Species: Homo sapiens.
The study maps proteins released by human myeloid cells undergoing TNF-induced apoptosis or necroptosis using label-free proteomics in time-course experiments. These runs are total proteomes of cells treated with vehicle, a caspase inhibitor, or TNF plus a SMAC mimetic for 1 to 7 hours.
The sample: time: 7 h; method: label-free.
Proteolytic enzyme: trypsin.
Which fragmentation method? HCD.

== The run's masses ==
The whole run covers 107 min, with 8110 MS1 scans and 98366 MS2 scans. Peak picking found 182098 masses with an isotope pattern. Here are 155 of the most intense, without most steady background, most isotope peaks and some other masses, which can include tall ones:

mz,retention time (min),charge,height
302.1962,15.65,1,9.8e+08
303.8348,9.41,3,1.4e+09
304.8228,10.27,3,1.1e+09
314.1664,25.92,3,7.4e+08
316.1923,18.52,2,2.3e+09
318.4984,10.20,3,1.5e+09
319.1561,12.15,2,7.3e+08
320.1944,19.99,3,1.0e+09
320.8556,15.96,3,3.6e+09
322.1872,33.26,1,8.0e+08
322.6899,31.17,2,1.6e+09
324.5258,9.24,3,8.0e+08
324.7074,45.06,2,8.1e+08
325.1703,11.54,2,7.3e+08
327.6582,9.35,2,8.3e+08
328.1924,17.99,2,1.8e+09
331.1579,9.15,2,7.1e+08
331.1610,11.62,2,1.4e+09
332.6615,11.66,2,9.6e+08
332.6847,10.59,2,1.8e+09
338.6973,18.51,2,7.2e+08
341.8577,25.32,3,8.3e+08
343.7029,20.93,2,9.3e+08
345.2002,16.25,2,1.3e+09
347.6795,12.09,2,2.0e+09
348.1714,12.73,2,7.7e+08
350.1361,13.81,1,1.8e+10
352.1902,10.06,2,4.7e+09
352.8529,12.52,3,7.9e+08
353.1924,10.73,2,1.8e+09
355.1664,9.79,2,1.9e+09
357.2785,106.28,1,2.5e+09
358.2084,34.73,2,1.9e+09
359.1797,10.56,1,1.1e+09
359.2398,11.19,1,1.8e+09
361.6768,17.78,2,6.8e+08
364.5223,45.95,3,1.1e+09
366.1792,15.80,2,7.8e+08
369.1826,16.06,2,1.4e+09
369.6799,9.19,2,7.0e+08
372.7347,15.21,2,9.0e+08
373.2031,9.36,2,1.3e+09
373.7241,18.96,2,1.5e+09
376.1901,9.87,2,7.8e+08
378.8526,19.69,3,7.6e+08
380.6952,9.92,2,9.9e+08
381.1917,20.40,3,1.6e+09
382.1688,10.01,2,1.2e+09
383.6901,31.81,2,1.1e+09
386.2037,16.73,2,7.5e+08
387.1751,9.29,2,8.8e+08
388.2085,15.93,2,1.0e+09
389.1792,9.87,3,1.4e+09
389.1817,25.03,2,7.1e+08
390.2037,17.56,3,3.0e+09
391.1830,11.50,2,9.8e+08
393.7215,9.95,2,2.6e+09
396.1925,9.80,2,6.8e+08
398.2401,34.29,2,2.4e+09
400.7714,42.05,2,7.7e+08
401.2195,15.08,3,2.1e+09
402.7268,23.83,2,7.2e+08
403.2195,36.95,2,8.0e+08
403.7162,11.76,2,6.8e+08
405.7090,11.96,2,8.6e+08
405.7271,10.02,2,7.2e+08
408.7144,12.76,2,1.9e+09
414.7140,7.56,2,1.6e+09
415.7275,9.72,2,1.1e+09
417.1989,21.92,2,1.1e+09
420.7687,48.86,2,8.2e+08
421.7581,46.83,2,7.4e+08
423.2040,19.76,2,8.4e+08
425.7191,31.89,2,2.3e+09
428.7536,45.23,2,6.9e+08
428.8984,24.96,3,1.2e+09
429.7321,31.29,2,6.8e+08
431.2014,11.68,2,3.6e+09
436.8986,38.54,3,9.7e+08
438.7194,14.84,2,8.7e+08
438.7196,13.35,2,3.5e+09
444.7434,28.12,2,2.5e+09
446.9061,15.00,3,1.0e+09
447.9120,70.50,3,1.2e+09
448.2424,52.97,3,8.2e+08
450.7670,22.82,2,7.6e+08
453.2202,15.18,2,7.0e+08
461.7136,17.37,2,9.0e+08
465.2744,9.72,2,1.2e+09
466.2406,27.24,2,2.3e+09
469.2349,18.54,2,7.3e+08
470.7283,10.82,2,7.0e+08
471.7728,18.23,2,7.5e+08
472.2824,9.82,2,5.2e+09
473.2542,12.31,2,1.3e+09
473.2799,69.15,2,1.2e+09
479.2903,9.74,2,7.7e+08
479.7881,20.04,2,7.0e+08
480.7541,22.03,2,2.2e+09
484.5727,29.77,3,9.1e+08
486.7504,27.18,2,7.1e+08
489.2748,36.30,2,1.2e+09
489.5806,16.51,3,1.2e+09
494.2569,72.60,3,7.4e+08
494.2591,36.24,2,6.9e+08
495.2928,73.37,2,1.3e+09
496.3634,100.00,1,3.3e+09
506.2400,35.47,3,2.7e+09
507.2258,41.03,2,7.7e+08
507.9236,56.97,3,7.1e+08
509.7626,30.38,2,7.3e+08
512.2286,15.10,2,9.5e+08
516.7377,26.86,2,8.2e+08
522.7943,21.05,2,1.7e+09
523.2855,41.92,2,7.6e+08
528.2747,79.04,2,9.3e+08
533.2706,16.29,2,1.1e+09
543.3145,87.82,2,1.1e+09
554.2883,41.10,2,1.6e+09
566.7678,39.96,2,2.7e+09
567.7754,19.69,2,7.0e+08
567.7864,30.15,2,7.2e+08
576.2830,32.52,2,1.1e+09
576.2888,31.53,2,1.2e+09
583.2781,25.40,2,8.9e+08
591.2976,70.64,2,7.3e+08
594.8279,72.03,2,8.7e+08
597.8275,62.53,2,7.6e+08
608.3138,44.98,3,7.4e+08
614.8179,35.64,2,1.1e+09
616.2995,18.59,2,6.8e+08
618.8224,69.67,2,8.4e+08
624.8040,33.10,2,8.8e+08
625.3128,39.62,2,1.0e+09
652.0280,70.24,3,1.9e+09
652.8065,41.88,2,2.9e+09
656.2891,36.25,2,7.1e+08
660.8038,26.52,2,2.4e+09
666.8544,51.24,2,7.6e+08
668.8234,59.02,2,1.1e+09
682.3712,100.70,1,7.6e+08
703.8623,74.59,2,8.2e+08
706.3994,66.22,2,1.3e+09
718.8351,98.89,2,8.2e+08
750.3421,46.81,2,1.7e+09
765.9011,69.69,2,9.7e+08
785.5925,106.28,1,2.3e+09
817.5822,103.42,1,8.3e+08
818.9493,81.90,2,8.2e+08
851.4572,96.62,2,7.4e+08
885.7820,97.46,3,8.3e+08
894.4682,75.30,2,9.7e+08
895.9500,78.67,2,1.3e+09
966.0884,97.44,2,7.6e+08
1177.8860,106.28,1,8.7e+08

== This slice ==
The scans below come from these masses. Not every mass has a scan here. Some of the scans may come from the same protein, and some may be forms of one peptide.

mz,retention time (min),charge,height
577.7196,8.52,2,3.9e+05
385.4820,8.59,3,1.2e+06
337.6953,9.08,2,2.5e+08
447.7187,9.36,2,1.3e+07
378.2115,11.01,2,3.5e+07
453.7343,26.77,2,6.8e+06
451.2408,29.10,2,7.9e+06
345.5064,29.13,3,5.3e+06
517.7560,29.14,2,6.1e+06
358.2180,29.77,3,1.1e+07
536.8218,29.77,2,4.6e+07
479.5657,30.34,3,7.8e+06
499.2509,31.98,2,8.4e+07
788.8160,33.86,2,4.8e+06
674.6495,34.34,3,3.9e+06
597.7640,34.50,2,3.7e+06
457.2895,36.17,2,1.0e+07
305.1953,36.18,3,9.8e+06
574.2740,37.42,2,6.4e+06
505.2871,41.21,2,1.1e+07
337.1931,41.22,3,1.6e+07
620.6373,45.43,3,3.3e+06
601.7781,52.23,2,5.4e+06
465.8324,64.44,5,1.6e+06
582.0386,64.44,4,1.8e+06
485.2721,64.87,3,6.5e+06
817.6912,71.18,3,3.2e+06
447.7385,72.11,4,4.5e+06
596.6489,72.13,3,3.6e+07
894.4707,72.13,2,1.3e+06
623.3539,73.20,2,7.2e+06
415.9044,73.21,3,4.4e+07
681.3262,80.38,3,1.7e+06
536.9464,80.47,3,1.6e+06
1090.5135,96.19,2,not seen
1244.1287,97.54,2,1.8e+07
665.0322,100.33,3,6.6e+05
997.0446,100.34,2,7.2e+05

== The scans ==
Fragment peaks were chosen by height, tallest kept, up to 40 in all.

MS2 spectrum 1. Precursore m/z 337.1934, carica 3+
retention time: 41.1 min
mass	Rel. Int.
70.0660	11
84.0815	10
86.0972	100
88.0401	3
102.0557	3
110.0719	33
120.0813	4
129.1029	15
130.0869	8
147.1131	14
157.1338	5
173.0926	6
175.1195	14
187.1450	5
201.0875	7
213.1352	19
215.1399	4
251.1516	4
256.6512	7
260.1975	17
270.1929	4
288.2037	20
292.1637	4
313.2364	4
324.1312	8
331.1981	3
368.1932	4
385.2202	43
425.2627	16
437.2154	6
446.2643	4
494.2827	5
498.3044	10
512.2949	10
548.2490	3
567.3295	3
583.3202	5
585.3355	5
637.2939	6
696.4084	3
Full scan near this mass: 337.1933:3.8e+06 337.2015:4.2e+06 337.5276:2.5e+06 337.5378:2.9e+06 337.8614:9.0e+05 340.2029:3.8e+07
Assignments: {"immonium K-NH3": 84.0815, "immonium L/I": 86.0972, "immonium D": 88.0401, "immonium E": 102.0557, "immonium H": 110.0719, "y1-H2O": 129.1029, "y1-NH3": 130.0869, "y1": 147.1131, "a2": 157.1338, "int(AE-CO)": 173.0926, "int(AE)": 201.0875, "int(LH)": 251.1516, "y2": 260.1975, "y5++": 292.1637, "int(HAD)": 324.1312, "int(LHAD)": 437.2154, "y4": 446.2643, "y5": 583.3202, "y6": 696.4084}
Peptide: LAELHADLK (99%)
From: Alpha-2-macroglobulin receptor-associated protein (LRPAP1, P30533)
Apparently also in the isolation window: RLDLSHLR (3+, m/z 337.20): y1 175.1195, b2 270.1929, y2 288.2037, b3 385.2202, y3 425.2627, b4 498.3044, y4 512.2949, b5 585.3355

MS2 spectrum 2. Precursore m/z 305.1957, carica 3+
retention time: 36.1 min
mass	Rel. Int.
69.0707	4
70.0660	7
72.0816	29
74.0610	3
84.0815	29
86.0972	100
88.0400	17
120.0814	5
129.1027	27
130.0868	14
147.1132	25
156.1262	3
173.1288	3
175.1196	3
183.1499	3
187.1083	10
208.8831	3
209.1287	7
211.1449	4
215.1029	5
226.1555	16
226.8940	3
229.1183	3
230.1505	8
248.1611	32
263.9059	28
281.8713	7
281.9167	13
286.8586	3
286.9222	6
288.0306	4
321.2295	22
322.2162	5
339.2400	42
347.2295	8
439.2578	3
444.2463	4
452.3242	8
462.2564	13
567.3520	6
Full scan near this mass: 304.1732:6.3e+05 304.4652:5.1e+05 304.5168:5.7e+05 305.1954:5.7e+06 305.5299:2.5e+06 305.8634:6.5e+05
Assignments: {"immonium P": 70.0660, "immonium V": 72.0816, "y1++": 74.0610, "immonium K-NH3": 84.0815, "immonium L/I": 86.0972, "immonium D": 88.0400, "y1-H2O": 129.1027, "y1-NH3": 130.0868, "y1": 147.1132, "int(PI-CO)": 183.1499, "int(DV-CO)": 187.1083, "b2-NH3": 209.1287, "int(PI)": 211.1449, "int(DV)": 215.1029, "b2": 226.1555, "int(LD)": 229.1183, "y2-H2O": 230.1505, "y2": 248.1611, "b3-H2O": 321.2295, "b3-NH3": 322.2162, "b3": 339.2400, "y3": 347.2295, "int(PILD)": 439.2578, "y4-H2O": 444.2463, "b4": 452.3242, "y4": 462.2564, "b5": 567.3520}
Peptide: KPILDVTK (90%)

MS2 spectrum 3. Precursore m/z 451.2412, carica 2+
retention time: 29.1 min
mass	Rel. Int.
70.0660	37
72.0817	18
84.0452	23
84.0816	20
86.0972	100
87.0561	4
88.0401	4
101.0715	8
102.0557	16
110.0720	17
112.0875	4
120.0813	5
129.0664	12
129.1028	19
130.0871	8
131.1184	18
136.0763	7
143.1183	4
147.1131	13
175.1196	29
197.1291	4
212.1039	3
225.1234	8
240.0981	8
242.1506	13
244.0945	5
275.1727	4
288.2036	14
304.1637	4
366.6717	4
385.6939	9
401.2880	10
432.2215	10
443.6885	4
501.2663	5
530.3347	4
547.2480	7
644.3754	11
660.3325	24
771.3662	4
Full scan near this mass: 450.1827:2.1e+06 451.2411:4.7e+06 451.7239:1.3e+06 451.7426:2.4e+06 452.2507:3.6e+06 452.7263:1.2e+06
Assignments: {"immonium E-H2O": 84.0452, "immonium L/I": 86.0972, "immonium D": 88.0401, "immonium Q": 101.0715, "immonium E": 102.0557, "immonium R-NH3": 112.0875, "y1": 175.1196, "b2-NH3": 225.1234, "b2": 242.1506, "y2": 304.1637, "y6-H2O++": 385.6939, "y3": 432.2215, "y4": 547.2480, "y5": 660.3325, "y6-NH3": 771.3662}
Peptide: LQLDQER (98%)
From: Actin-related protein 5 (ACTR5, Q9H9F9)

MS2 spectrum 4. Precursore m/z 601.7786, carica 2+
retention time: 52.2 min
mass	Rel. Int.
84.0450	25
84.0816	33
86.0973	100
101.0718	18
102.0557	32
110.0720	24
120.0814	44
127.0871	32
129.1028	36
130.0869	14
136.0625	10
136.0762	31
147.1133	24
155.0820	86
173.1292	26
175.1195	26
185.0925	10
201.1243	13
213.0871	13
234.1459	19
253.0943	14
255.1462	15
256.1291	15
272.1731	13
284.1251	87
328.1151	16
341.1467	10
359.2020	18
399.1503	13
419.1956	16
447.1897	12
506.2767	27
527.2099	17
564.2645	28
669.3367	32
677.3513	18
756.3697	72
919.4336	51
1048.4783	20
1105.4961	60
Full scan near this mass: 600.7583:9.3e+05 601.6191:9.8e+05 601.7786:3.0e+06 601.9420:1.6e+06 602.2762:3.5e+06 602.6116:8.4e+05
Assignments: {"immonium E-H2O": 84.0450, "immonium E": 102.0557, "immonium F": 120.0814, "a2": 127.0871, "immonium Y": 136.0762, "b2": 155.0820, "y1": 175.1195, "int(SP)": 185.0925, "y2-NH3": 255.1462, "a3": 256.1291, "y2": 272.1731, "b3": 284.1251, "y3": 359.2020, "a4": 419.1956, "b4": 447.1897, "y4": 506.2767, "y5": 669.3367, "y6": 756.3697, "y7": 919.4336, "y8": 1048.4783, "y9": 1105.4961}
Peptide: PGEYSYFSPR (99%)
From: Condensin complex subunit 2 (NCAPH, Q15003)

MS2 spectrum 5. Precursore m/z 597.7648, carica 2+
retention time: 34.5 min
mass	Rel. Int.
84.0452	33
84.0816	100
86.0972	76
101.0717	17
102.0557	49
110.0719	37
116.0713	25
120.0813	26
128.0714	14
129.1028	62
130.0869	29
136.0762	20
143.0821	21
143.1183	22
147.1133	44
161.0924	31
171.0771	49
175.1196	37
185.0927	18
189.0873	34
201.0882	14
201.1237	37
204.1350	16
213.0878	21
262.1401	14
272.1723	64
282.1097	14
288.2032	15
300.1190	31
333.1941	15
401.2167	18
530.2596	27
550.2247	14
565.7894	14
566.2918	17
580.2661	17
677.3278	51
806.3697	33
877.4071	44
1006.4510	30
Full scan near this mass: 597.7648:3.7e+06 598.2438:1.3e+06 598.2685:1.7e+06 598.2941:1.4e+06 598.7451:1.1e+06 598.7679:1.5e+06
Assignments: {"immonium E-H2O": 84.0452, "immonium E": 102.0557, "immonium F": 120.0813, "a2": 161.0924, "b2-H2O": 171.0771, "y1": 175.1196, "b2": 189.0873, "y2": 272.1723, "b3-H2O": 300.1190, "y3": 401.2167, "y4": 530.2596, "y5": 677.3278, "y6": 806.3697, "y7": 877.4071, "y8": 1006.4510}
Peptide: STEAEFEEPR (99%)
From: Alpha-2-macroglobulin receptor-associated protein (LRPAP1, P30533)

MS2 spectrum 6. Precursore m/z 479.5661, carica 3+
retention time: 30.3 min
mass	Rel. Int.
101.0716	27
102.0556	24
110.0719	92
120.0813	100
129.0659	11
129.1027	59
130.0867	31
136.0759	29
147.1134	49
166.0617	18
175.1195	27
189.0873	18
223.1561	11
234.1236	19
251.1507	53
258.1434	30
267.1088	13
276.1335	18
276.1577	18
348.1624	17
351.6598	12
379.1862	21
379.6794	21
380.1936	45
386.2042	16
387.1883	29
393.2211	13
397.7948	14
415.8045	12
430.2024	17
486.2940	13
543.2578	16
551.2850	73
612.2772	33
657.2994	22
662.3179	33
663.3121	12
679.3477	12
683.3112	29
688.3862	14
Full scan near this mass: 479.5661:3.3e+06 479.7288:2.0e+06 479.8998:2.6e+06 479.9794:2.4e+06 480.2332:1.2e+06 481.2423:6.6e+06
Assignments: {"immonium Q": 101.0716, "immonium E": 102.0556, "immonium H": 110.0719, "immonium F": 120.0813, "y1-H2O": 129.1027, "y1-NH3": 130.0867, "immonium Y": 136.0759, "y1": 147.1134, "a2": 223.1561, "b2": 251.1507, "y2-H2O": 258.1434, "int(HE)": 267.1088, "int(QF)": 276.1335, "y2": 276.1577, "b6++": 379.6794, "b3": 380.1936, "y3-H2O": 386.2042, "y3-NH3": 387.1883, "b4": 543.2578, "y4": 551.2850, "b5": 657.2994, "y5-NH3": 662.3179, "y5": 679.3477}
Peptide: LHEYNTQFQEK (99%)
From: Phosphatidylinositol 3-kinase regulatory subunit alpha (PIK3R1, P27986)

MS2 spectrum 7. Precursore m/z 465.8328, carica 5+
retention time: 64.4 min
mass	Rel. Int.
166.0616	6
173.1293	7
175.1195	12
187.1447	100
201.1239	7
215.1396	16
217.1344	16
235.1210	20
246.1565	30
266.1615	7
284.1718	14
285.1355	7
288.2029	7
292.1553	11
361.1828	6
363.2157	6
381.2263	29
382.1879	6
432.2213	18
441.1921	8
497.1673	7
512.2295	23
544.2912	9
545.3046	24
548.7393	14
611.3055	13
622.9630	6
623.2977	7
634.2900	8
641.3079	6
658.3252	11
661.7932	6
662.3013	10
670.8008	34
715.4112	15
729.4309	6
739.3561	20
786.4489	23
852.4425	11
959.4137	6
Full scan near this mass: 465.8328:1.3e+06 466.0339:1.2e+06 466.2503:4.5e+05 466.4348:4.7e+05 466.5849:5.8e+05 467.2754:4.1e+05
Assignments: {"a2": 187.1447, "b2": 215.1396, "y2-H2O": 266.1615, "y2": 284.1718, "y3-H2O": 363.2157, "y3": 381.2263, "int(PFH)": 382.1879, "int(HEDD)": 497.1673, "y4": 544.2912, "y15+++": 622.9630, "y15+++ isotope": 623.2977, "y10++": 634.2900, "y5-NH3": 641.3079, "y5": 658.3252}
Peptide: TLPFHSVIYHEDDINYPHK (90%)
From: Disintegrin and metalloproteinase domain-containing protein 10 (ADAM10, O14672)
Apparently also in the isolation window: HVGM(ox)AVAGLLADAR (3+, m/z 466.25): y1 175.1195, y2 246.1565, y3 361.1828, y4 432.2213, b4 441.1921, b5 512.2295, y5 545.3046, y7 715.4112, b8 739.3561, y8 786.4489, b9 852.4425

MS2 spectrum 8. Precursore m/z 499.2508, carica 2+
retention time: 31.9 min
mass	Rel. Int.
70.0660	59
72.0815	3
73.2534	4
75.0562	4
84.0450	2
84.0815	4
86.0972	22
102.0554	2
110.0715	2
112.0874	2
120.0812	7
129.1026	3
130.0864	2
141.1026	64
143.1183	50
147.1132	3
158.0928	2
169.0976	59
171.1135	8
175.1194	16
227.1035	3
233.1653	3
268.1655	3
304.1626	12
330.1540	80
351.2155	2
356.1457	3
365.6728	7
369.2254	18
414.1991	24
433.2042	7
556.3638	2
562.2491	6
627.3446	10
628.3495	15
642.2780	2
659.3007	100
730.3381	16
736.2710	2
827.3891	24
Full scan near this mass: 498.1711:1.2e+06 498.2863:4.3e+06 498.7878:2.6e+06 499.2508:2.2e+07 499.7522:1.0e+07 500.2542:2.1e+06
Assignments: {"immonium P": 70.0660, "immonium E-H2O": 84.0450, "immonium L/I": 86.0972, "immonium E": 102.0554, "immonium R-NH3": 112.0874, "int(PA-CO)": 141.1026, "a2": 143.1183, "y1-NH3": 158.0928, "int(PA)": 169.0976, "b2": 171.1135, "y1": 175.1194, "int(PE)": 227.1035, "b3": 268.1655, "y2": 304.1626, "y5++": 330.1540, "int(PEE)": 356.1457, "y6++": 365.6728, "y7++": 414.1991, "y3": 433.2042, "y4": 562.2491, "y5-NH3": 642.2780, "y5": 659.3007, "y6": 730.3381, "y7": 827.3891}
Peptide: GIPAPEEER (99%)
From: Activator of 90 kDa heat shock protein ATPase homolog 1 (AHSA1, O95433)

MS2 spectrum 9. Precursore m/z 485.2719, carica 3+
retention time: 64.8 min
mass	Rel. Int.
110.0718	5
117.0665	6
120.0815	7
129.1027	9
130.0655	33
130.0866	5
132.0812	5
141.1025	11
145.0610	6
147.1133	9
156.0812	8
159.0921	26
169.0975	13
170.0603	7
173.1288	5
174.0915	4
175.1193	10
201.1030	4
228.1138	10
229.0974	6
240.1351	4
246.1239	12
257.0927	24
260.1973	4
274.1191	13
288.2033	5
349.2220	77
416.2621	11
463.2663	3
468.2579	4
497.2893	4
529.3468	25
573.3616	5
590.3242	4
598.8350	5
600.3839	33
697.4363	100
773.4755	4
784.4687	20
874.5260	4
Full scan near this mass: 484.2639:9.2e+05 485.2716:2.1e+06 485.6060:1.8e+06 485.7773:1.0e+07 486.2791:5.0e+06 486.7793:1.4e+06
Assignments: {"immonium H": 110.0718, "a2": 117.0665, "y1-H2O": 129.1027, "y1-NH3": 130.0866, "b2": 145.0610, "y1": 147.1133, "b3-H2O": 240.1351, "y2": 260.1973, "y9-H2O++": 497.2893, "y5": 573.3616, "y11-NH3++": 590.3242, "y11++": 598.8350, "y7": 773.4755, "y8": 874.5260}
Peptide: GSLANHTSIAELIK (90%)
From: Vacuolar protein sorting-associated protein 33A (VPS33A, Q96AX1)

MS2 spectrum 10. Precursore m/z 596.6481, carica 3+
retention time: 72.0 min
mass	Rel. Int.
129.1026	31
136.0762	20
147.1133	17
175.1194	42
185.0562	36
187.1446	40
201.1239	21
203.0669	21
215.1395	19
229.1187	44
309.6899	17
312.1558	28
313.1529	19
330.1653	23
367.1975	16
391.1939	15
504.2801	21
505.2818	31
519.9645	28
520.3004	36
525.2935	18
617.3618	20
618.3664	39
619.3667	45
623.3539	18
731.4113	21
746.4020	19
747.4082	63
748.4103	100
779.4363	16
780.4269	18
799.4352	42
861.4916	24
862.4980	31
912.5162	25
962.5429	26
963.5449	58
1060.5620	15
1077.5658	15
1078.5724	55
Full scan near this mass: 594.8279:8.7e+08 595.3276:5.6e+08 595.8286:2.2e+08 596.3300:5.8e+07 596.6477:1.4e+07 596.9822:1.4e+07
Assignments: {"y1-H2O": 129.1026, "immonium Y": 136.0762, "y1": 147.1133, "a2": 203.0669, "y3": 367.1975, "y14+++": 519.9645, "y14+++ isotope": 520.3004, "y9++": 525.2935, "y11++": 623.3539, "y14++": 779.4363, "y7": 799.4352, "y8": 912.5162}
Peptide: DDPSKPVHLTAFLGYK (90%)
From: Large ribosomal subunit protein uL3 (RPL3, P39023)

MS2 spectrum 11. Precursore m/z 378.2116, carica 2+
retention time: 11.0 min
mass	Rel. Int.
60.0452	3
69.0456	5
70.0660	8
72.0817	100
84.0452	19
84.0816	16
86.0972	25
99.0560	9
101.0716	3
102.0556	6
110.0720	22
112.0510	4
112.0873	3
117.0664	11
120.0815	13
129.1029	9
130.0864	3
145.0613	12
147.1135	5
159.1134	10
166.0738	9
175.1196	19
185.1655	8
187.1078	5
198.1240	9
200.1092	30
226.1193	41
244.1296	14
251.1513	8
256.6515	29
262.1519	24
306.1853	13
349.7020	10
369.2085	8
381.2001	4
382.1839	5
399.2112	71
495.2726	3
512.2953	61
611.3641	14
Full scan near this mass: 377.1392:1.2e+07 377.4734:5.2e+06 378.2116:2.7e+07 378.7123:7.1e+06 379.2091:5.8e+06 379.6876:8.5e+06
Assignments: {"immonium S": 60.0452, "immonium V": 72.0817, "immonium L/I": 86.0972, "immonium H": 110.0720, "immonium R-NH3": 112.0873, "a2": 117.0664, "b2": 145.0613, "int(SV-CO)": 159.1134, "y1": 175.1196, "int(SV)": 187.1078, "b3-H2O": 226.1193, "b3": 244.1296, "int(LH)": 251.1513, "y4++": 256.6515, "y2": 262.1519, "y5++": 306.1853, "y6++": 349.7020, "parent-H2O++": 369.2085, "y3-H2O": 381.2001, "y3-NH3": 382.1839, "y3": 399.2112, "y4-NH3": 495.2726, "y4": 512.2953, "y5": 611.3641}
Peptide: GSVLHSR (99%)
From: Alpha-2-macroglobulin receptor-associated protein (LRPAP1, P30533)

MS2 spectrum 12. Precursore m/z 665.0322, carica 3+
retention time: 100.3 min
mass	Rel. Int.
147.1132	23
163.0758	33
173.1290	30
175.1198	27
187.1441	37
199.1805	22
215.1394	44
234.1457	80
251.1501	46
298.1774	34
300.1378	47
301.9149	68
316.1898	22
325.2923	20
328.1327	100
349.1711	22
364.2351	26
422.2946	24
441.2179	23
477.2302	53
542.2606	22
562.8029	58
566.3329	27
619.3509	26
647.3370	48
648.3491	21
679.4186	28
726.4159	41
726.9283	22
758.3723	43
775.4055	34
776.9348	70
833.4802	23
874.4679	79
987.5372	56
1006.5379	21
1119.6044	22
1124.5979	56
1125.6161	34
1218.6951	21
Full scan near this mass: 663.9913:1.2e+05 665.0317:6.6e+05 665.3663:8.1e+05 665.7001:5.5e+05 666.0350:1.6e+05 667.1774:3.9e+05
Assignments: {"y1": 147.1132, "int(LT-CO)": 187.1441, "int(LT)": 215.1394, "y2": 234.1457, "int(IH)": 251.1501, "a3": 300.1378, "b3": 328.1327, "y3": 349.1711, "int(LIH)": 364.2351, "b4": 441.2179, "y5": 477.2302, "b5": 542.2606, "y11++": 562.8029, "y12++": 619.3509, "y7": 647.3370, "y14++": 726.4159, "y8-NH3": 758.3723, "y8": 775.4055, "y15++": 776.9348, "y16++": 833.4802, "y9": 874.4679, "y10": 987.5372, "b9": 1006.5379, "b10": 1119.6044, "y11": 1124.5979, "b11": 1218.6951}
Peptide: C(pyrocam)AILTTLIHLVQGLGADSK (70%)
From: Importin-11 (IPO11, Q9UI26), if the peptide is right

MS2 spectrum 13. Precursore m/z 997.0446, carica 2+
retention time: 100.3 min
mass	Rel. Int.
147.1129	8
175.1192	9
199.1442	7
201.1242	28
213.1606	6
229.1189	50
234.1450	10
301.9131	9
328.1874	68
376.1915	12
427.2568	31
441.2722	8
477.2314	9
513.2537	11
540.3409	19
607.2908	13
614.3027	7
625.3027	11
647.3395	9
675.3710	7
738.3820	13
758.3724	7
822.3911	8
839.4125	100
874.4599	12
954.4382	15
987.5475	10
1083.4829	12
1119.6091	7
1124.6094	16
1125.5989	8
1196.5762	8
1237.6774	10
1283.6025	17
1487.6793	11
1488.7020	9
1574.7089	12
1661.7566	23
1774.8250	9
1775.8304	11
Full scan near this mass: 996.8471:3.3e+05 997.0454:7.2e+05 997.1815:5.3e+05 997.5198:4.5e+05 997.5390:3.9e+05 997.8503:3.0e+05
Assignments: {"y1": 147.1129, "y2": 234.1450, "y5": 477.2314, "b6-H2O": 625.3027, "y7": 647.3395, "b7-H2O": 738.3820, "y8-NH3": 758.3724, "y9": 874.4599, "y10": 987.5475, "b10": 1119.6091, "y11": 1124.6094, "y12": 1237.6774}
Peptide: C(pyrocam)AILTTLIHLVQGLGADSK (35%)
From: Importin-11 (IPO11, Q9UI26), if the peptide is right

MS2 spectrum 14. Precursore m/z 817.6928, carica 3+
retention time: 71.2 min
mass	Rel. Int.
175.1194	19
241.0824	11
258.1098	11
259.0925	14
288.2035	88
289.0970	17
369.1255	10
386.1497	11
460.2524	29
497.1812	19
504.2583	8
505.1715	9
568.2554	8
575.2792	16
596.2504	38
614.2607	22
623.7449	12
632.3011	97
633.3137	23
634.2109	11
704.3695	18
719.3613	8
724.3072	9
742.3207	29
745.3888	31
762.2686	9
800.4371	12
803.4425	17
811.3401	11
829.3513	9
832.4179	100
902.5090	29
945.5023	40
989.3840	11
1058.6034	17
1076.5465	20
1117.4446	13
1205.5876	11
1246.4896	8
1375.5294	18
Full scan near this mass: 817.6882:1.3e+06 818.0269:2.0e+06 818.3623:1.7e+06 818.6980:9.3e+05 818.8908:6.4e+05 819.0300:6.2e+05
Assignments: {"y1": 175.1194, "int(EE-H2O)": 241.0824, "int(QE)": 258.1098, "int(EE)": 259.0925, "y2": 288.2035, "int(C(cam)Q)": 289.0970, "b3-H2O": 369.1255, "int(PC(cam)Q)": 386.1497, "y4": 460.2524, "b4-H2O": 497.1812, "int(SC(cam)QE)": 505.1715, "y5": 575.2792, "b5-H2O": 596.2504, "b5": 614.2607, "y6": 632.3011, "b6-H2O": 724.3072, "b6": 742.3207, "y7": 745.3888, "b7-H2O": 811.3401, "b7": 829.3513, "y8": 832.4179, "y9": 945.5023, "b8": 989.3840, "y10": 1076.5465, "b9": 1117.4446, "y11": 1205.5876, "b10": 1246.4896, "b11": 1375.5294}
Peptide: EPC(cam)QVQSC(cam)QEEMISLGDGDIR (99%)
From: Condensin complex subunit 2 (NCAPH, Q15003)
Apparently also in the isolation window: DSEDMGVVVSLGTGNR (2+, m/z 818.39): y7 704.3695, y8 803.4425, y9 902.5090, y11 1058.6034

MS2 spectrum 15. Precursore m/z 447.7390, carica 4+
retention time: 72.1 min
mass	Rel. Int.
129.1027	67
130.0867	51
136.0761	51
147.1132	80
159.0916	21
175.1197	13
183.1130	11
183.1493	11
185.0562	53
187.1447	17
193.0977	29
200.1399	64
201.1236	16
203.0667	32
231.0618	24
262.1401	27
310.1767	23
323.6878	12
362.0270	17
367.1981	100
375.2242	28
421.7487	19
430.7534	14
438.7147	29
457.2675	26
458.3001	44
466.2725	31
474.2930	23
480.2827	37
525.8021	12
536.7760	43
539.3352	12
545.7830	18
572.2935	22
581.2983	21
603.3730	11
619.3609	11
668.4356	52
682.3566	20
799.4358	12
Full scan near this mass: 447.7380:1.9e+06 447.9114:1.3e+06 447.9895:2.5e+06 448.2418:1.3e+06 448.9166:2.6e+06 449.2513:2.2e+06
The same neutral mass as scan 10, at another charge and at about the same time. Recurring here: that scan's y1, y3 and y7.
Assignments: {"y1-H2O": 129.1027, "y1-NH3": 130.0867, "immonium Y": 136.0761, "y1": 147.1132, "a2": 203.0667, "b2": 231.0618, "y2": 310.1767, "y3": 367.1981, "b8++": 438.7147, "y4": 480.2827, "b10-H2O++": 536.7760, "b10++": 545.7830, "b11-H2O++": 572.2935, "b11++": 581.2983, "int(PVHLTA)": 619.3609, "y7": 799.4358}
Peptide: DDPSKPVHLTAFLGYK (99%)
From: Large ribosomal subunit protein uL3 (RPL3, P39023)

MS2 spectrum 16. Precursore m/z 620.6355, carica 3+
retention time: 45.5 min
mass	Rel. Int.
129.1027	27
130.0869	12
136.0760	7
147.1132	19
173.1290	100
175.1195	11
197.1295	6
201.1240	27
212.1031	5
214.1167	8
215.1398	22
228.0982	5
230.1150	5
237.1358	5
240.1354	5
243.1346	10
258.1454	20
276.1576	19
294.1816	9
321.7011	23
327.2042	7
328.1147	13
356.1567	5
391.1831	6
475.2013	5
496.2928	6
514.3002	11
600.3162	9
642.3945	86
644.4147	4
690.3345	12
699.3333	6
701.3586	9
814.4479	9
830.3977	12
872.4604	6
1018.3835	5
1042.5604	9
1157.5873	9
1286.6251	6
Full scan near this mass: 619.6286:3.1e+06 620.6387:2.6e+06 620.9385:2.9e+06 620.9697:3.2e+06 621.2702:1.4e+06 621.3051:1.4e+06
Assignments: {"y1-H2O": 129.1027, "y1-NH3": 130.0869, "y1": 147.1132, "a2": 173.1290, "b2": 201.1240, "int(TQ-H2O)": 212.1031, "int(LE-CO)": 215.1398, "int(TQ)": 230.1150, "int(LE)": 243.1346, "y2-H2O": 258.1454, "y2": 276.1576, "y5++": 321.7011, "int(DDP)": 328.1147, "int(PRLE)": 496.2928, "y5": 642.3945, "y12-NH3++": 699.3333, "y15++": 830.3977, "y9": 1042.5604, "y10": 1157.5873, "y11": 1286.6251}
Peptide: SLSGTQEDGLDDPRLEK (99%)
From: Alpha-2-macroglobulin receptor-associated protein (LRPAP1, P30533)

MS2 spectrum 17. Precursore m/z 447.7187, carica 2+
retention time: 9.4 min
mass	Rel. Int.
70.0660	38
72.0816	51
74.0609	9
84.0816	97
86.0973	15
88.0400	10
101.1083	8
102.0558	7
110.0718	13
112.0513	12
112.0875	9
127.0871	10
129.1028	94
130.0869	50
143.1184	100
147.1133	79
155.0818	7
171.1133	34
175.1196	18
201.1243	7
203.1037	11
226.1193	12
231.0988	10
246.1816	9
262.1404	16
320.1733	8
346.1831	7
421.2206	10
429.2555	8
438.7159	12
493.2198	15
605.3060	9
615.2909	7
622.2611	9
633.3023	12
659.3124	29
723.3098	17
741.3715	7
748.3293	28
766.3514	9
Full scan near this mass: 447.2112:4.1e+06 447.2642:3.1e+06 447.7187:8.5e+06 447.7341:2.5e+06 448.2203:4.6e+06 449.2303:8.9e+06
Assignments: {"immonium P": 70.0660, "immonium K-NH3": 84.0816, "immonium D": 88.0400, "immonium K": 101.1083, "immonium E": 102.0558, "immonium R-NH3": 112.0875, "y1-H2O": 129.1028, "y1-NH3": 130.0869, "y1": 147.1133, "y2": 262.1404, "b2": 320.1733, "a3": 421.2206, "parent-H2O++": 438.7159, "a5": 605.3060, "b5-H2O": 615.2909, "b5": 633.3023, "b6": 748.3293}
Peptide: RYEPSDK (90%)
From: Zinc finger CCCH domain-containing protein 18 (ZC3H18, Q86VM9)

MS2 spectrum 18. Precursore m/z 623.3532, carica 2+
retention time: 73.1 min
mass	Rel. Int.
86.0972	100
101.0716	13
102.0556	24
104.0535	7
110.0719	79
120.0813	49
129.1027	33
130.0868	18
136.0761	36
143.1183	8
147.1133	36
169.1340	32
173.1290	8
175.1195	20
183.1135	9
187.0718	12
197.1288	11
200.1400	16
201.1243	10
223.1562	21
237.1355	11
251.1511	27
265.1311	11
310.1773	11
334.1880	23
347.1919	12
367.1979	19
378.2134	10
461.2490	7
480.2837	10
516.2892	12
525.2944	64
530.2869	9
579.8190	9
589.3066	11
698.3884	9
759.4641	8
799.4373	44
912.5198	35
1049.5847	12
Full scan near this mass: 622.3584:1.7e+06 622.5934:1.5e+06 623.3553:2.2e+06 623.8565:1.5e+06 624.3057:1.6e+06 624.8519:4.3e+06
Relative to scan 10, the neutral mass is about 542.23 Da lighter. The peaks in common include that scan's y1, y3, y7, y8 and y9++.
Assignments: {"immonium L/I": 86.0972, "immonium H": 110.0719, "immonium F": 120.0813, "y1-H2O": 129.1027, "y1-NH3": 130.0868, "immonium Y": 136.0761, "y1": 147.1133, "a2": 169.1340, "b2": 197.1288, "int(HL-CO)": 223.1562, "int(VH)": 237.1355, "int(HL)": 251.1511, "y2": 310.1773, "b3": 334.1880, "y3": 367.1979, "y4": 480.2837, "y9-H2O++": 516.2892, "y9++": 525.2944, "y6": 698.3884, "y7": 799.4373, "y8": 912.5198, "y9": 1049.5847}
Peptide: PVHLTAFLGYK (99%)
From: Large ribosomal subunit protein uL3 (RPL3, P39023) (or a close relative)

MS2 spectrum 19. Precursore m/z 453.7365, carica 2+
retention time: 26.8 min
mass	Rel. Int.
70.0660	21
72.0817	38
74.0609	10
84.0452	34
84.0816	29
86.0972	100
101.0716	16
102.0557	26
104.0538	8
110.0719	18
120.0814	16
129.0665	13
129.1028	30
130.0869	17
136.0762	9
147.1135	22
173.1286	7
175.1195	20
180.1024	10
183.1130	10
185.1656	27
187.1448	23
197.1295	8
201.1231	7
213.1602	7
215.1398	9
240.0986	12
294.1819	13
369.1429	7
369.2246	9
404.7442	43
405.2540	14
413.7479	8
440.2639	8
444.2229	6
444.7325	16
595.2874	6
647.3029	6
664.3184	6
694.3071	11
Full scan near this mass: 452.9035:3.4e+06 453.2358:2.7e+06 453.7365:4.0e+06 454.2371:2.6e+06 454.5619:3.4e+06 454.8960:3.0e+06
Assignments: {"immonium V": 72.0817, "immonium E-H2O": 84.0452, "immonium K-NH3": 84.0816, "a1": 101.0716, "immonium E": 102.0557, "immonium F": 120.0814, "y1-H2O": 129.1028, "y1-NH3": 130.0869, "y1": 147.1135, "b2-NH3": 240.0986, "y2": 294.1819, "b3-NH3": 369.1429, "parent-H2O++": 444.7325, "b5-H2O": 595.2874}
Peptide: QQEVQFK (20%); else LVMAESEK (10%)
The evidence is split between these peptides.

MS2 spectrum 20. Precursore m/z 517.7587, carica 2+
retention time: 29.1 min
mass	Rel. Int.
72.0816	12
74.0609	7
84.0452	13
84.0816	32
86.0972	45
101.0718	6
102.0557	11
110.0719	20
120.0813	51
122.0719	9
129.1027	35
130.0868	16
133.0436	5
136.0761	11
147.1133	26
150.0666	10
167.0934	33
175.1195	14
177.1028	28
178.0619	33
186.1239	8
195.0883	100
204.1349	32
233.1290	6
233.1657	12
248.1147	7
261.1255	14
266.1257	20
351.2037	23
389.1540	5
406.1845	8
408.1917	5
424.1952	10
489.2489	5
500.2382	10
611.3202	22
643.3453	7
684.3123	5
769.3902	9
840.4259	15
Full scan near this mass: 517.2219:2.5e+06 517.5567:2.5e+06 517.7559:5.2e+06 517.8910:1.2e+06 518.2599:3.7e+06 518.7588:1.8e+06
Assignments: {"immonium K-NH3": 84.0816, "immonium H": 110.0719, "immonium F": 120.0813, "y1-H2O": 129.1027, "y1-NH3": 130.0868, "immonium Y": 136.0761, "y1": 147.1133, "a2": 167.0934, "y2-H2O": 186.1239, "b2": 195.0883, "y2": 204.1349, "b3-H2O": 248.1147, "b6++": 261.1255, "b3": 266.1257, "y3": 351.2037, "b5-H2O": 406.1845, "int(PYF)": 408.1917, "b5": 424.1952, "y9++": 489.2489, "y5": 611.3202, "b7": 684.3123, "y7": 769.3902, "y8": 840.4259}
Peptide: GHASAPYFGK (99%)
From: NADH dehydrogenase [ubiquinone] 1 alpha subcomplex assembly factor 2 (NDUFAF2, Q8N183)

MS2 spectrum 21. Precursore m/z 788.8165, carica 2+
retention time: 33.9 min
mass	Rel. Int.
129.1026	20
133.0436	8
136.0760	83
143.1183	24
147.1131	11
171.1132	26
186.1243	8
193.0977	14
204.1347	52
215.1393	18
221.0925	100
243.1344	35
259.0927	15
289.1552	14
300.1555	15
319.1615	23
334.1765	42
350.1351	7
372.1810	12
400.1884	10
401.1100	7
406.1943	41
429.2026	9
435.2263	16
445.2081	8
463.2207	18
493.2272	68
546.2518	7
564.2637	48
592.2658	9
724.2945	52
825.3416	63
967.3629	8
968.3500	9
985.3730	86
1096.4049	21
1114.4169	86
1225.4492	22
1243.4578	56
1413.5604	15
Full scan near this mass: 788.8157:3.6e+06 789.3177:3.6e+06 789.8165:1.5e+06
Assignments: {"y1-H2O": 129.1026, "immonium C(cam)": 133.0436, "immonium Y": 136.0760, "int(GL-CO)": 143.1183, "y1": 147.1131, "int(GL)": 171.1132, "y2-H2O": 186.1243, "a2": 193.0977, "y2": 204.1347, "int(LE-CO)": 215.1393, "b2": 221.0925, "int(LE)": 243.1344, "int(EE)": 259.0927, "int(GLE)": 300.1555, "y3": 319.1615, "b3": 334.1765, "y4": 406.1943, "a4": 435.2263, "b4-H2O": 445.2081, "b4": 463.2207, "y5": 493.2272, "y6-H2O": 546.2518, "y6": 564.2637, "b5": 592.2658, "y7": 724.2945, "y8": 825.3416, "y9-H2O": 967.3629, "y9-NH3": 968.3500, "y9": 985.3730, "y10-H2O": 1096.4049, "y10": 1114.4169, "y11-H2O": 1225.4492, "y11": 1243.4578, "y13": 1413.5604}
Peptide: YGLEEC(cam)TC(cam)ASSDGK (99%)
From: Disintegrin and metalloproteinase domain-containing protein 10 (ADAM10, O14672)

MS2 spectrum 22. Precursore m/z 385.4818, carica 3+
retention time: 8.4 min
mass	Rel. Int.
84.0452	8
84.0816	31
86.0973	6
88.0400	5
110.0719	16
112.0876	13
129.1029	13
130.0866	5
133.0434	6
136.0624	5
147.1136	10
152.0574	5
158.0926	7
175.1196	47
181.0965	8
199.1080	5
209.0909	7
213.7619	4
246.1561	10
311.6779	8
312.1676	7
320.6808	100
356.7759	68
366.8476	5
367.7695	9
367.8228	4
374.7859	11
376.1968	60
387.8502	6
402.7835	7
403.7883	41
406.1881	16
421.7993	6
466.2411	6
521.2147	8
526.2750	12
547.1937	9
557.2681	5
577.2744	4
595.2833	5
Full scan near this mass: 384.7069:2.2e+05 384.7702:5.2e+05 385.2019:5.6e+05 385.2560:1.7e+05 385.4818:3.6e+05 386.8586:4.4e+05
Assignments: {"immonium D": 88.0400, "immonium R-NH3": 112.0876, "a1": 133.0434, "y1-NH3": 158.0926, "y1": 175.1196, "y2": 246.1561, "y3": 406.1881, "y4": 521.2147, "b4": 547.1937}
Peptide: C(cam)RDDSDC(cam)AR (99%)
From: Disintegrin and metalloproteinase domain-containing protein 10 (ADAM10, O14672)

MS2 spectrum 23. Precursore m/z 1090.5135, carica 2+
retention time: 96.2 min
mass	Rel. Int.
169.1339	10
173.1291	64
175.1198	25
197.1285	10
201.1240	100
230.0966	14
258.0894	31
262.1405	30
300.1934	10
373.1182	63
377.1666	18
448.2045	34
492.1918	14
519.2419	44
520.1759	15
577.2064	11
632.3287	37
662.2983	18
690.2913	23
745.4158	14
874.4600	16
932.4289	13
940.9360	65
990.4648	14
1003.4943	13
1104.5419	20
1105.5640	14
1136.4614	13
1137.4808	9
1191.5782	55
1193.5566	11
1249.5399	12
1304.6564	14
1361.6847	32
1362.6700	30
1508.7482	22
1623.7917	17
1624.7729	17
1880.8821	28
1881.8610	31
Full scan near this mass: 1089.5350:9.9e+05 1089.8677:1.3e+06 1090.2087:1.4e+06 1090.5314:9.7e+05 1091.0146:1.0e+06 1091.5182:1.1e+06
Assignments: {"int(VP-CO)": 169.1339, "a2": 173.1291, "int(VP)": 197.1285, "b2": 201.1240, "int(PC(cam)-CO)": 230.0966, "int(PC(cam))": 258.0894, "y2": 262.1405, "b3": 300.1934, "int(PC(cam)D)": 373.1182, "y3": 377.1666, "y4": 448.2045, "y5": 519.2419, "int(PC(cam)DFG)": 577.2064, "y6": 632.3287, "int(PC(cam)DFGL)": 690.2913, "y7": 745.4158, "y8": 874.4600, "y17-NH3++": 932.4289, "y17++": 940.9360, "y18++": 990.4648, "y9": 1003.4943, "y10": 1104.5419, "y11": 1191.5782, "y12": 1304.6564, "y13": 1361.6847, "y14": 1508.7482, "y15": 1623.7917, "y17": 1880.8821}
Peptide: TVVPC(cam)DFGLSTEEILAADDK (90%)
From: Protein KRI1 homolog (KRI1, Q8N9T8)

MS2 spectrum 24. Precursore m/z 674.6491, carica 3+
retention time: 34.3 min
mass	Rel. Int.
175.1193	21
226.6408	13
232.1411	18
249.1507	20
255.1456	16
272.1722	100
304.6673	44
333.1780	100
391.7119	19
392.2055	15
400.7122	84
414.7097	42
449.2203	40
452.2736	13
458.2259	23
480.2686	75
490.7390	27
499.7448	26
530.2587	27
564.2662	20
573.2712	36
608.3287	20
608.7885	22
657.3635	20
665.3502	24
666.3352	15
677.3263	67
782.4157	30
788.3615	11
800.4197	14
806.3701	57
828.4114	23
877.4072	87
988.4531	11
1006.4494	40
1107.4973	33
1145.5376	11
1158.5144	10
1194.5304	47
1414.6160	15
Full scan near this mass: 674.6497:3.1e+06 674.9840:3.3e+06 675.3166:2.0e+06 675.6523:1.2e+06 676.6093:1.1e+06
Against scan 5, this peptide measures about 827.41 Da heavier. The peaks in common include that scan's y1, y2, y4, y5, y6, y7 and y8.
Assignments: {"y1": 175.1193, "y2-NH3": 255.1456, "y2": 272.1722, "b5++": 304.6673, "b6++": 333.1780, "b7++": 414.7097, "b8-H2O++": 449.2203, "a4": 452.2736, "b8++": 458.2259, "b4": 480.2686, "b9-H2O++": 499.7448, "y4": 530.2587, "b10-H2O++": 564.2662, "b10++": 573.2712, "b5": 608.3287, "b11++": 608.7885, "b6": 665.3502, "y5": 677.3263, "y6-H2O": 788.3615, "a7": 800.4197, "y6": 806.3701, "b7": 828.4114, "y7": 877.4072, "y8": 1006.4494, "y9": 1107.4973, "b10": 1145.5376, "y10": 1194.5304, "y12": 1414.6160}
Peptide: RVSHQGYSTEAEFEEPR (99%)
From: Alpha-2-macroglobulin receptor-associated protein (LRPAP1, P30533)

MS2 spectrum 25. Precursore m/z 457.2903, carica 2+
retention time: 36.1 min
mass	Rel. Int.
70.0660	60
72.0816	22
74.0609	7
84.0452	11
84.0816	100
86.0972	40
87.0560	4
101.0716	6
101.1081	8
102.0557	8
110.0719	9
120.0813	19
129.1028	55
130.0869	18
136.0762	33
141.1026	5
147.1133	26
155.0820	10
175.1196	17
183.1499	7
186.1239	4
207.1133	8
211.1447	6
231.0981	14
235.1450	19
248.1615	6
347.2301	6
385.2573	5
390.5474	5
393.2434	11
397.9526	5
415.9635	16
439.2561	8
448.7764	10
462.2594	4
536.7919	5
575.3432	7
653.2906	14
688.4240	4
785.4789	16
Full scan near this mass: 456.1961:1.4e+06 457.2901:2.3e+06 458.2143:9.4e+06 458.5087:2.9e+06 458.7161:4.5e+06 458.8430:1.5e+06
Same neutral mass as scan 2, in a different charge state and at about the same time. Shared peaks include scan 2's y1, y2, y3 and y4.
Assignments: {"immonium P": 70.0660, "immonium V": 72.0816, "immonium T": 74.0609, "immonium K-NH3": 84.0816, "immonium L/I": 86.0972, "a1": 101.1081, "y1-H2O": 129.1028, "y1-NH3": 130.0869, "y1": 147.1133, "y2": 248.1615, "y3": 347.2301, "y7++": 393.2434, "int(PILD)": 439.2561, "parent-NH3++": 448.7764, "y4": 462.2594, "y5": 575.3432, "y6": 688.4240, "y7": 785.4789}
Peptide: KPILDVTK (90%)

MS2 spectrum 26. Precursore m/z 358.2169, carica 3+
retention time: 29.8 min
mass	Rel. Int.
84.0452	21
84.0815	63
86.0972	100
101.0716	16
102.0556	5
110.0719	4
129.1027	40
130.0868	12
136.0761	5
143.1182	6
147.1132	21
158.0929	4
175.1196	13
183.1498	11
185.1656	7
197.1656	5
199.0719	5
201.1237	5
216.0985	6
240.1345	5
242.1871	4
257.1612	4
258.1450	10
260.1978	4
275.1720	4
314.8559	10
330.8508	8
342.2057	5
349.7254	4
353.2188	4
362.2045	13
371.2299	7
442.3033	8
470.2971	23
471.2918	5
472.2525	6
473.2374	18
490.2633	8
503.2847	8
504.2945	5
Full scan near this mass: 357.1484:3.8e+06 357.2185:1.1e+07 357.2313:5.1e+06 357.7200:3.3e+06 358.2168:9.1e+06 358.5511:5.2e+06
Assignments: {"immonium E-H2O": 84.0452, "immonium K-NH3": 84.0815, "immonium L/I": 86.0972, "immonium Q": 101.0716, "immonium E": 102.0556, "y1-H2O": 129.1027, "y1-NH3": 130.0868, "y1": 147.1132, "int(QS)": 216.0985, "b2": 242.1871, "y2-H2O": 257.1612, "y2-NH3": 258.1450, "y2": 275.1720, "int(LEV)": 342.2057, "b3-H2O": 353.2188, "y3": 362.2045, "b3": 371.2299, "a4": 442.3033, "b4": 470.2971, "y4-H2O": 472.2525, "y4-NH3": 473.2374, "y4": 490.2633}
Peptide: KLEVLQSQK (99%)
From: Tyrosine-protein phosphatase non-receptor type 6 (PTPN6, P29350)

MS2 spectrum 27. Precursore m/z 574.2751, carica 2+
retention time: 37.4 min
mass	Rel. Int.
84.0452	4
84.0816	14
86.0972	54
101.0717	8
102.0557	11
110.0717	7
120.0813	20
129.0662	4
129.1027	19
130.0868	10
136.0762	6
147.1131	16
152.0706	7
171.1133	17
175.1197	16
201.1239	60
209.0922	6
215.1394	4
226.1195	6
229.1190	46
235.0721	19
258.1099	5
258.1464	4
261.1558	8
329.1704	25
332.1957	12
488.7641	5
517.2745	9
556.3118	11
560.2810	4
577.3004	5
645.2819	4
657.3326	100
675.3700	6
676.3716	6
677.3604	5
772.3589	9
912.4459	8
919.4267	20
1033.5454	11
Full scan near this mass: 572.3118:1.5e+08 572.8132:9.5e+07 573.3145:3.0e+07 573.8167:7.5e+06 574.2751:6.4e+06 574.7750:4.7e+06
Assignments: {"immonium E-H2O": 84.0452, "immonium Q": 101.0717, "immonium E": 102.0557, "immonium F": 120.0813, "y1": 175.1197, "a2": 201.1239, "int(PQ)": 226.1195, "b2": 229.1190, "int(QE)": 258.1099, "y5++": 329.1704, "y4": 560.2810, "y5": 657.3326, "y6": 772.3589, "y7": 919.4267}
Peptide: VEFDPQQER (99%)
From: Protein KRI1 homolog (KRI1, Q8N9T8)

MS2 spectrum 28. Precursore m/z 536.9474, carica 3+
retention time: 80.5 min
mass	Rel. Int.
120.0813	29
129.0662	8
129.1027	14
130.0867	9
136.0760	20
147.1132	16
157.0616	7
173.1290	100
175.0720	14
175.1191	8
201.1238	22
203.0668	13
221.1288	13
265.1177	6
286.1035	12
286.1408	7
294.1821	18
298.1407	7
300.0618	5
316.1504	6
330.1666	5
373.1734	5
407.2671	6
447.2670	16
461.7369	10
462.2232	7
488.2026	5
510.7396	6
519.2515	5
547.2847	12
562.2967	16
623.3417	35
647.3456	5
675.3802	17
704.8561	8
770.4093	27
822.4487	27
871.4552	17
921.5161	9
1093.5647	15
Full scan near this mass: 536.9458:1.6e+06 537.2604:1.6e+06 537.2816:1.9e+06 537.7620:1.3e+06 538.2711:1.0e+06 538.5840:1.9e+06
Assignments: {"immonium F": 120.0813, "y1-H2O": 129.1027, "y1-NH3": 130.0867, "y1": 147.1132, "a2": 173.1290, "int(DS-CO)": 175.0720, "b2": 201.1238, "int(DS)": 203.0668, "int(LGD)": 286.1408, "b3-H2O": 298.1407, "b3": 316.1504, "int(DSLG)": 373.1734, "y4": 447.2670, "y10++": 547.2847, "y5": 562.2967, "y12++": 647.3456, "y6": 675.3802, "y13++": 704.8561, "y7": 822.4487, "y8": 921.5161, "y10": 1093.5647}
Peptide: SLDSLGDVFLDSGRK (99%)
From: Nuclear mitotic apparatus protein 1 (NUMA1, Q14980)

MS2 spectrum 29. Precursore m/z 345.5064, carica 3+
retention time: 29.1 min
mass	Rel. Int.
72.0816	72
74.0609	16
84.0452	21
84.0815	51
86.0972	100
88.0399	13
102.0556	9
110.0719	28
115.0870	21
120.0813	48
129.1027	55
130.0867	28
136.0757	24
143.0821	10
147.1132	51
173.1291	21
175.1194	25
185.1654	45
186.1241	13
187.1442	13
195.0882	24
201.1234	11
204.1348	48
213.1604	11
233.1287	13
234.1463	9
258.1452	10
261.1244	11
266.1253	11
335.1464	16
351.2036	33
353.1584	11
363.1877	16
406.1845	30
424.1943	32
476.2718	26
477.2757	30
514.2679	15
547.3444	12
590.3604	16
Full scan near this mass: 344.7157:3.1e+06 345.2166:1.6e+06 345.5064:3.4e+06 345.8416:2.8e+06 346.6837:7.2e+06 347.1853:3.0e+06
The same neutral mass as scan 20, at another charge and at about the same time. Shared peaks include scan 20's b2, b3, b5, b6++, y1, y2 and y3.
Assignments: {"y1++": 74.0609, "immonium K-NH3": 84.0815, "immonium H": 110.0719, "immonium F": 120.0813, "y1-H2O": 129.1027, "y1-NH3": 130.0867, "immonium Y": 136.0757, "y1": 147.1132, "y2-H2O": 186.1241, "b2": 195.0882, "y2": 204.1348, "b6++": 261.1244, "b3": 266.1253, "b4-H2O": 335.1464, "y3": 351.2036, "b4": 353.1584, "b5-H2O": 406.1845, "b5": 424.1943, "y4": 514.2679}
Peptide: GHASAPYFGK (99%)
From: NADH dehydrogenase [ubiquinone] 1 alpha subcomplex assembly factor 2 (NDUFAF2, Q8N183)

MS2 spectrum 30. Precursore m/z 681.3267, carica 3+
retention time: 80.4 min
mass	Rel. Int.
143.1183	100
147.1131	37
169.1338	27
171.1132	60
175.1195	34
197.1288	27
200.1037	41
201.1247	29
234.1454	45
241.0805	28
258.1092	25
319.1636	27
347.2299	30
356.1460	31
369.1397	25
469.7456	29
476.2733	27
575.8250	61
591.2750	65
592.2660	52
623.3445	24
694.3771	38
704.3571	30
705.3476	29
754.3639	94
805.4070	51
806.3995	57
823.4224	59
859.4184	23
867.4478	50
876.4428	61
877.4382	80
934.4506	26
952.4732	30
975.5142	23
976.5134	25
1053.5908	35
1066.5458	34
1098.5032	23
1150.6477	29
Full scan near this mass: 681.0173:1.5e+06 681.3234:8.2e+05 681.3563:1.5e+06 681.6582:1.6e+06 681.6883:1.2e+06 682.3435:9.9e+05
Assignments: {"a2": 143.1183, "y1": 147.1131, "b2": 171.1132, "y2": 234.1454, "y3": 347.2299, "y4": 476.2733, "y5": 623.3445, "y6": 694.3771, "y7-H2O": 805.4070, "y7-NH3": 806.3995, "y7": 823.4224, "y8-H2O": 934.4506, "y8": 952.4732, "y9-NH3": 1098.5032}
Peptide: GIVDQSQQAYQ(deam)EAFEISK (70%); else GIVDQSQQ(deam)AYQEAFEISK (10%); else GIVDQSQ(deam)QAYQEAFEISK (10%); else GIVDQ(deam)SQQAYQEAFEISK (5%)
The fragments leave the site open.
From: 14-3-3 protein zeta/delta (YWHAZ, P63104)

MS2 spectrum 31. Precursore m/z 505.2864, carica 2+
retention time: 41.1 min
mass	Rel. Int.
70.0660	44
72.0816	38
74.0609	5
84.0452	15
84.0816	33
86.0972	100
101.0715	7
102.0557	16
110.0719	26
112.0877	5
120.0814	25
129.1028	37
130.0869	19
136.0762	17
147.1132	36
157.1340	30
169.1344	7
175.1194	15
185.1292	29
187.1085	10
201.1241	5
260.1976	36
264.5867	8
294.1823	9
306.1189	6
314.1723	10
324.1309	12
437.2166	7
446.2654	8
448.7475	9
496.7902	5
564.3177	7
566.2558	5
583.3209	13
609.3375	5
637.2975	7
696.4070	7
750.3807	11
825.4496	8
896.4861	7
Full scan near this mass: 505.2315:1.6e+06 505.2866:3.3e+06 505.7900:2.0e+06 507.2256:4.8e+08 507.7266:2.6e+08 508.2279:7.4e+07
The same neutral mass as scan 1, at another charge and at about the same time. Recurring here: that scan's y1, y2, y4, y5 and y6.
Assignments: {"immonium E-H2O": 84.0452, "immonium K-NH3": 84.0816, "immonium L/I": 86.0972, "immonium E": 102.0557, "immonium H": 110.0719, "y1-H2O": 129.1028, "y1-NH3": 130.0869, "y1": 147.1132, "a2": 157.1340, "b2": 185.1292, "y2": 260.1976, "b3": 314.1723, "int(HAD)": 324.1309, "int(LHAD)": 437.2166, "y4": 446.2654, "y8++": 448.7475, "b5": 564.3177, "y5": 583.3209, "y6": 696.4070, "b7": 750.3807, "y7": 825.4496, "y8": 896.4861}
Peptide: LAELHADLK (99%)
From: Alpha-2-macroglobulin receptor-associated protein (LRPAP1, P30533)

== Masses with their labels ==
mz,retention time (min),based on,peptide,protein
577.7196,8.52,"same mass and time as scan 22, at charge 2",C(cam)RDDSDC(cam)AR,ADAM10
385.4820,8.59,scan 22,C(cam)RDDSDC(cam)AR,ADAM10
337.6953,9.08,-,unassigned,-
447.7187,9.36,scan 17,RYEPSDK,ZC3H18
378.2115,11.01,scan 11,GSVLHSR,LRPAP1
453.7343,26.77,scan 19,QQEVQFK (only a guess),-
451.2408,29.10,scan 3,LQLDQER,ACTR5
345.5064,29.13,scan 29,GHASAPYFGK,NDUFAF2
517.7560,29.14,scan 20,GHASAPYFGK,NDUFAF2
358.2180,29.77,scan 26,KLEVLQSQK,PTPN6
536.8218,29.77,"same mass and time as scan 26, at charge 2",KLEVLQSQK,PTPN6
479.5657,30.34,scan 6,LHEYNTQFQEK,PIK3R1
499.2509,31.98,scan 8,GIPAPEEER,AHSA1
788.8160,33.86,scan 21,YGLEEC(cam)TC(cam)ASSDGK,ADAM10
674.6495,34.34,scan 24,RVSHQGYSTEAEFEEPR,LRPAP1
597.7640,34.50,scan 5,STEAEFEEPR,LRPAP1
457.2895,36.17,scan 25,KPILDVTK,-
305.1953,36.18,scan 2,KPILDVTK,-
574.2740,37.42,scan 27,VEFDPQQER,KRI1
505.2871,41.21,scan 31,LAELHADLK,LRPAP1
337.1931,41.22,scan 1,LAELHADLK,LRPAP1
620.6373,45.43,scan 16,SLSGTQEDGLDDPRLEK,LRPAP1
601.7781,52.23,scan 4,PGEYSYFSPR,NCAPH
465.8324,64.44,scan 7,TLPFHSVIYHEDDINYPHK,ADAM10
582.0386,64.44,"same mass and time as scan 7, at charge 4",TLPFHSVIYHEDDINYPHK,ADAM10
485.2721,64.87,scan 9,GSLANHTSIAELIK,VPS33A
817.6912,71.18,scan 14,EPC(cam)QVQSC(cam)QEEMISLGDGDIR,NCAPH
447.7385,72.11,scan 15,DDPSKPVHLTAFLGYK,RPL3
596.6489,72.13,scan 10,DDPSKPVHLTAFLGYK,RPL3
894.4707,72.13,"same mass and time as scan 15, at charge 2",DDPSKPVHLTAFLGYK,RPL3
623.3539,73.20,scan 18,PVHLTAFLGYK,RPL3 (or a close relative)
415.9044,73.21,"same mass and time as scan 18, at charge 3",PVHLTAFLGYK,RPL3 (or a close relative)
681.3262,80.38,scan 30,GIVDQSQQAYQ(deam)EAFEISK (site uncertain),YWHAZ
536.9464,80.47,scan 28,SLDSLGDVFLDSGRK,NUMA1
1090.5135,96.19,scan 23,TVVPC(cam)DFGLSTEEILAADDK,KRI1
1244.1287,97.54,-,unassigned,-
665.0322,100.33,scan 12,C(pyrocam)AILTTLIHLVQGLGADSK (uncertain),"IPO11, if the peptide is right"
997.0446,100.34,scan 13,C(pyrocam)AILTTLIHLVQGLGADSK (only a guess),"IPO11, if the peptide is right"

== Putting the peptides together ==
- Scans 1, 5, 11, 16, 24 and 31: 5 peptides of Alpha-2-macroglobulin receptor-associated protein (LRPAP1, P30533). These scans cover residues 76-84, 137-153, 214-220 and 240-256 of its 357 residues.
- Scans 4 and 14: 2 peptides of Condensin complex subunit 2 (NCAPH, Q15003). These scans cover residues 395-415 and 425-434 of its 741 residues.
- Scans 7, 21 and 22: 3 peptides of Disintegrin and metalloproteinase domain-containing protein 10 (ADAM10, O14672). These scans cover residues 148-166, 524-532 and 575-588 of its 748 residues.
- Scans 10, 15 and 18: 2 peptides of Large ribosomal subunit protein uL3 (RPL3, P39023). These scans cover residues 35-50 of its 403 residues. 1 of the peptides could also come from a close relative.
- Scans 23 and 27: 2 peptides of Protein KRI1 homolog (KRI1, Q8N9T8). These scans cover residues 56-64 and 527-546 of its 703 residues.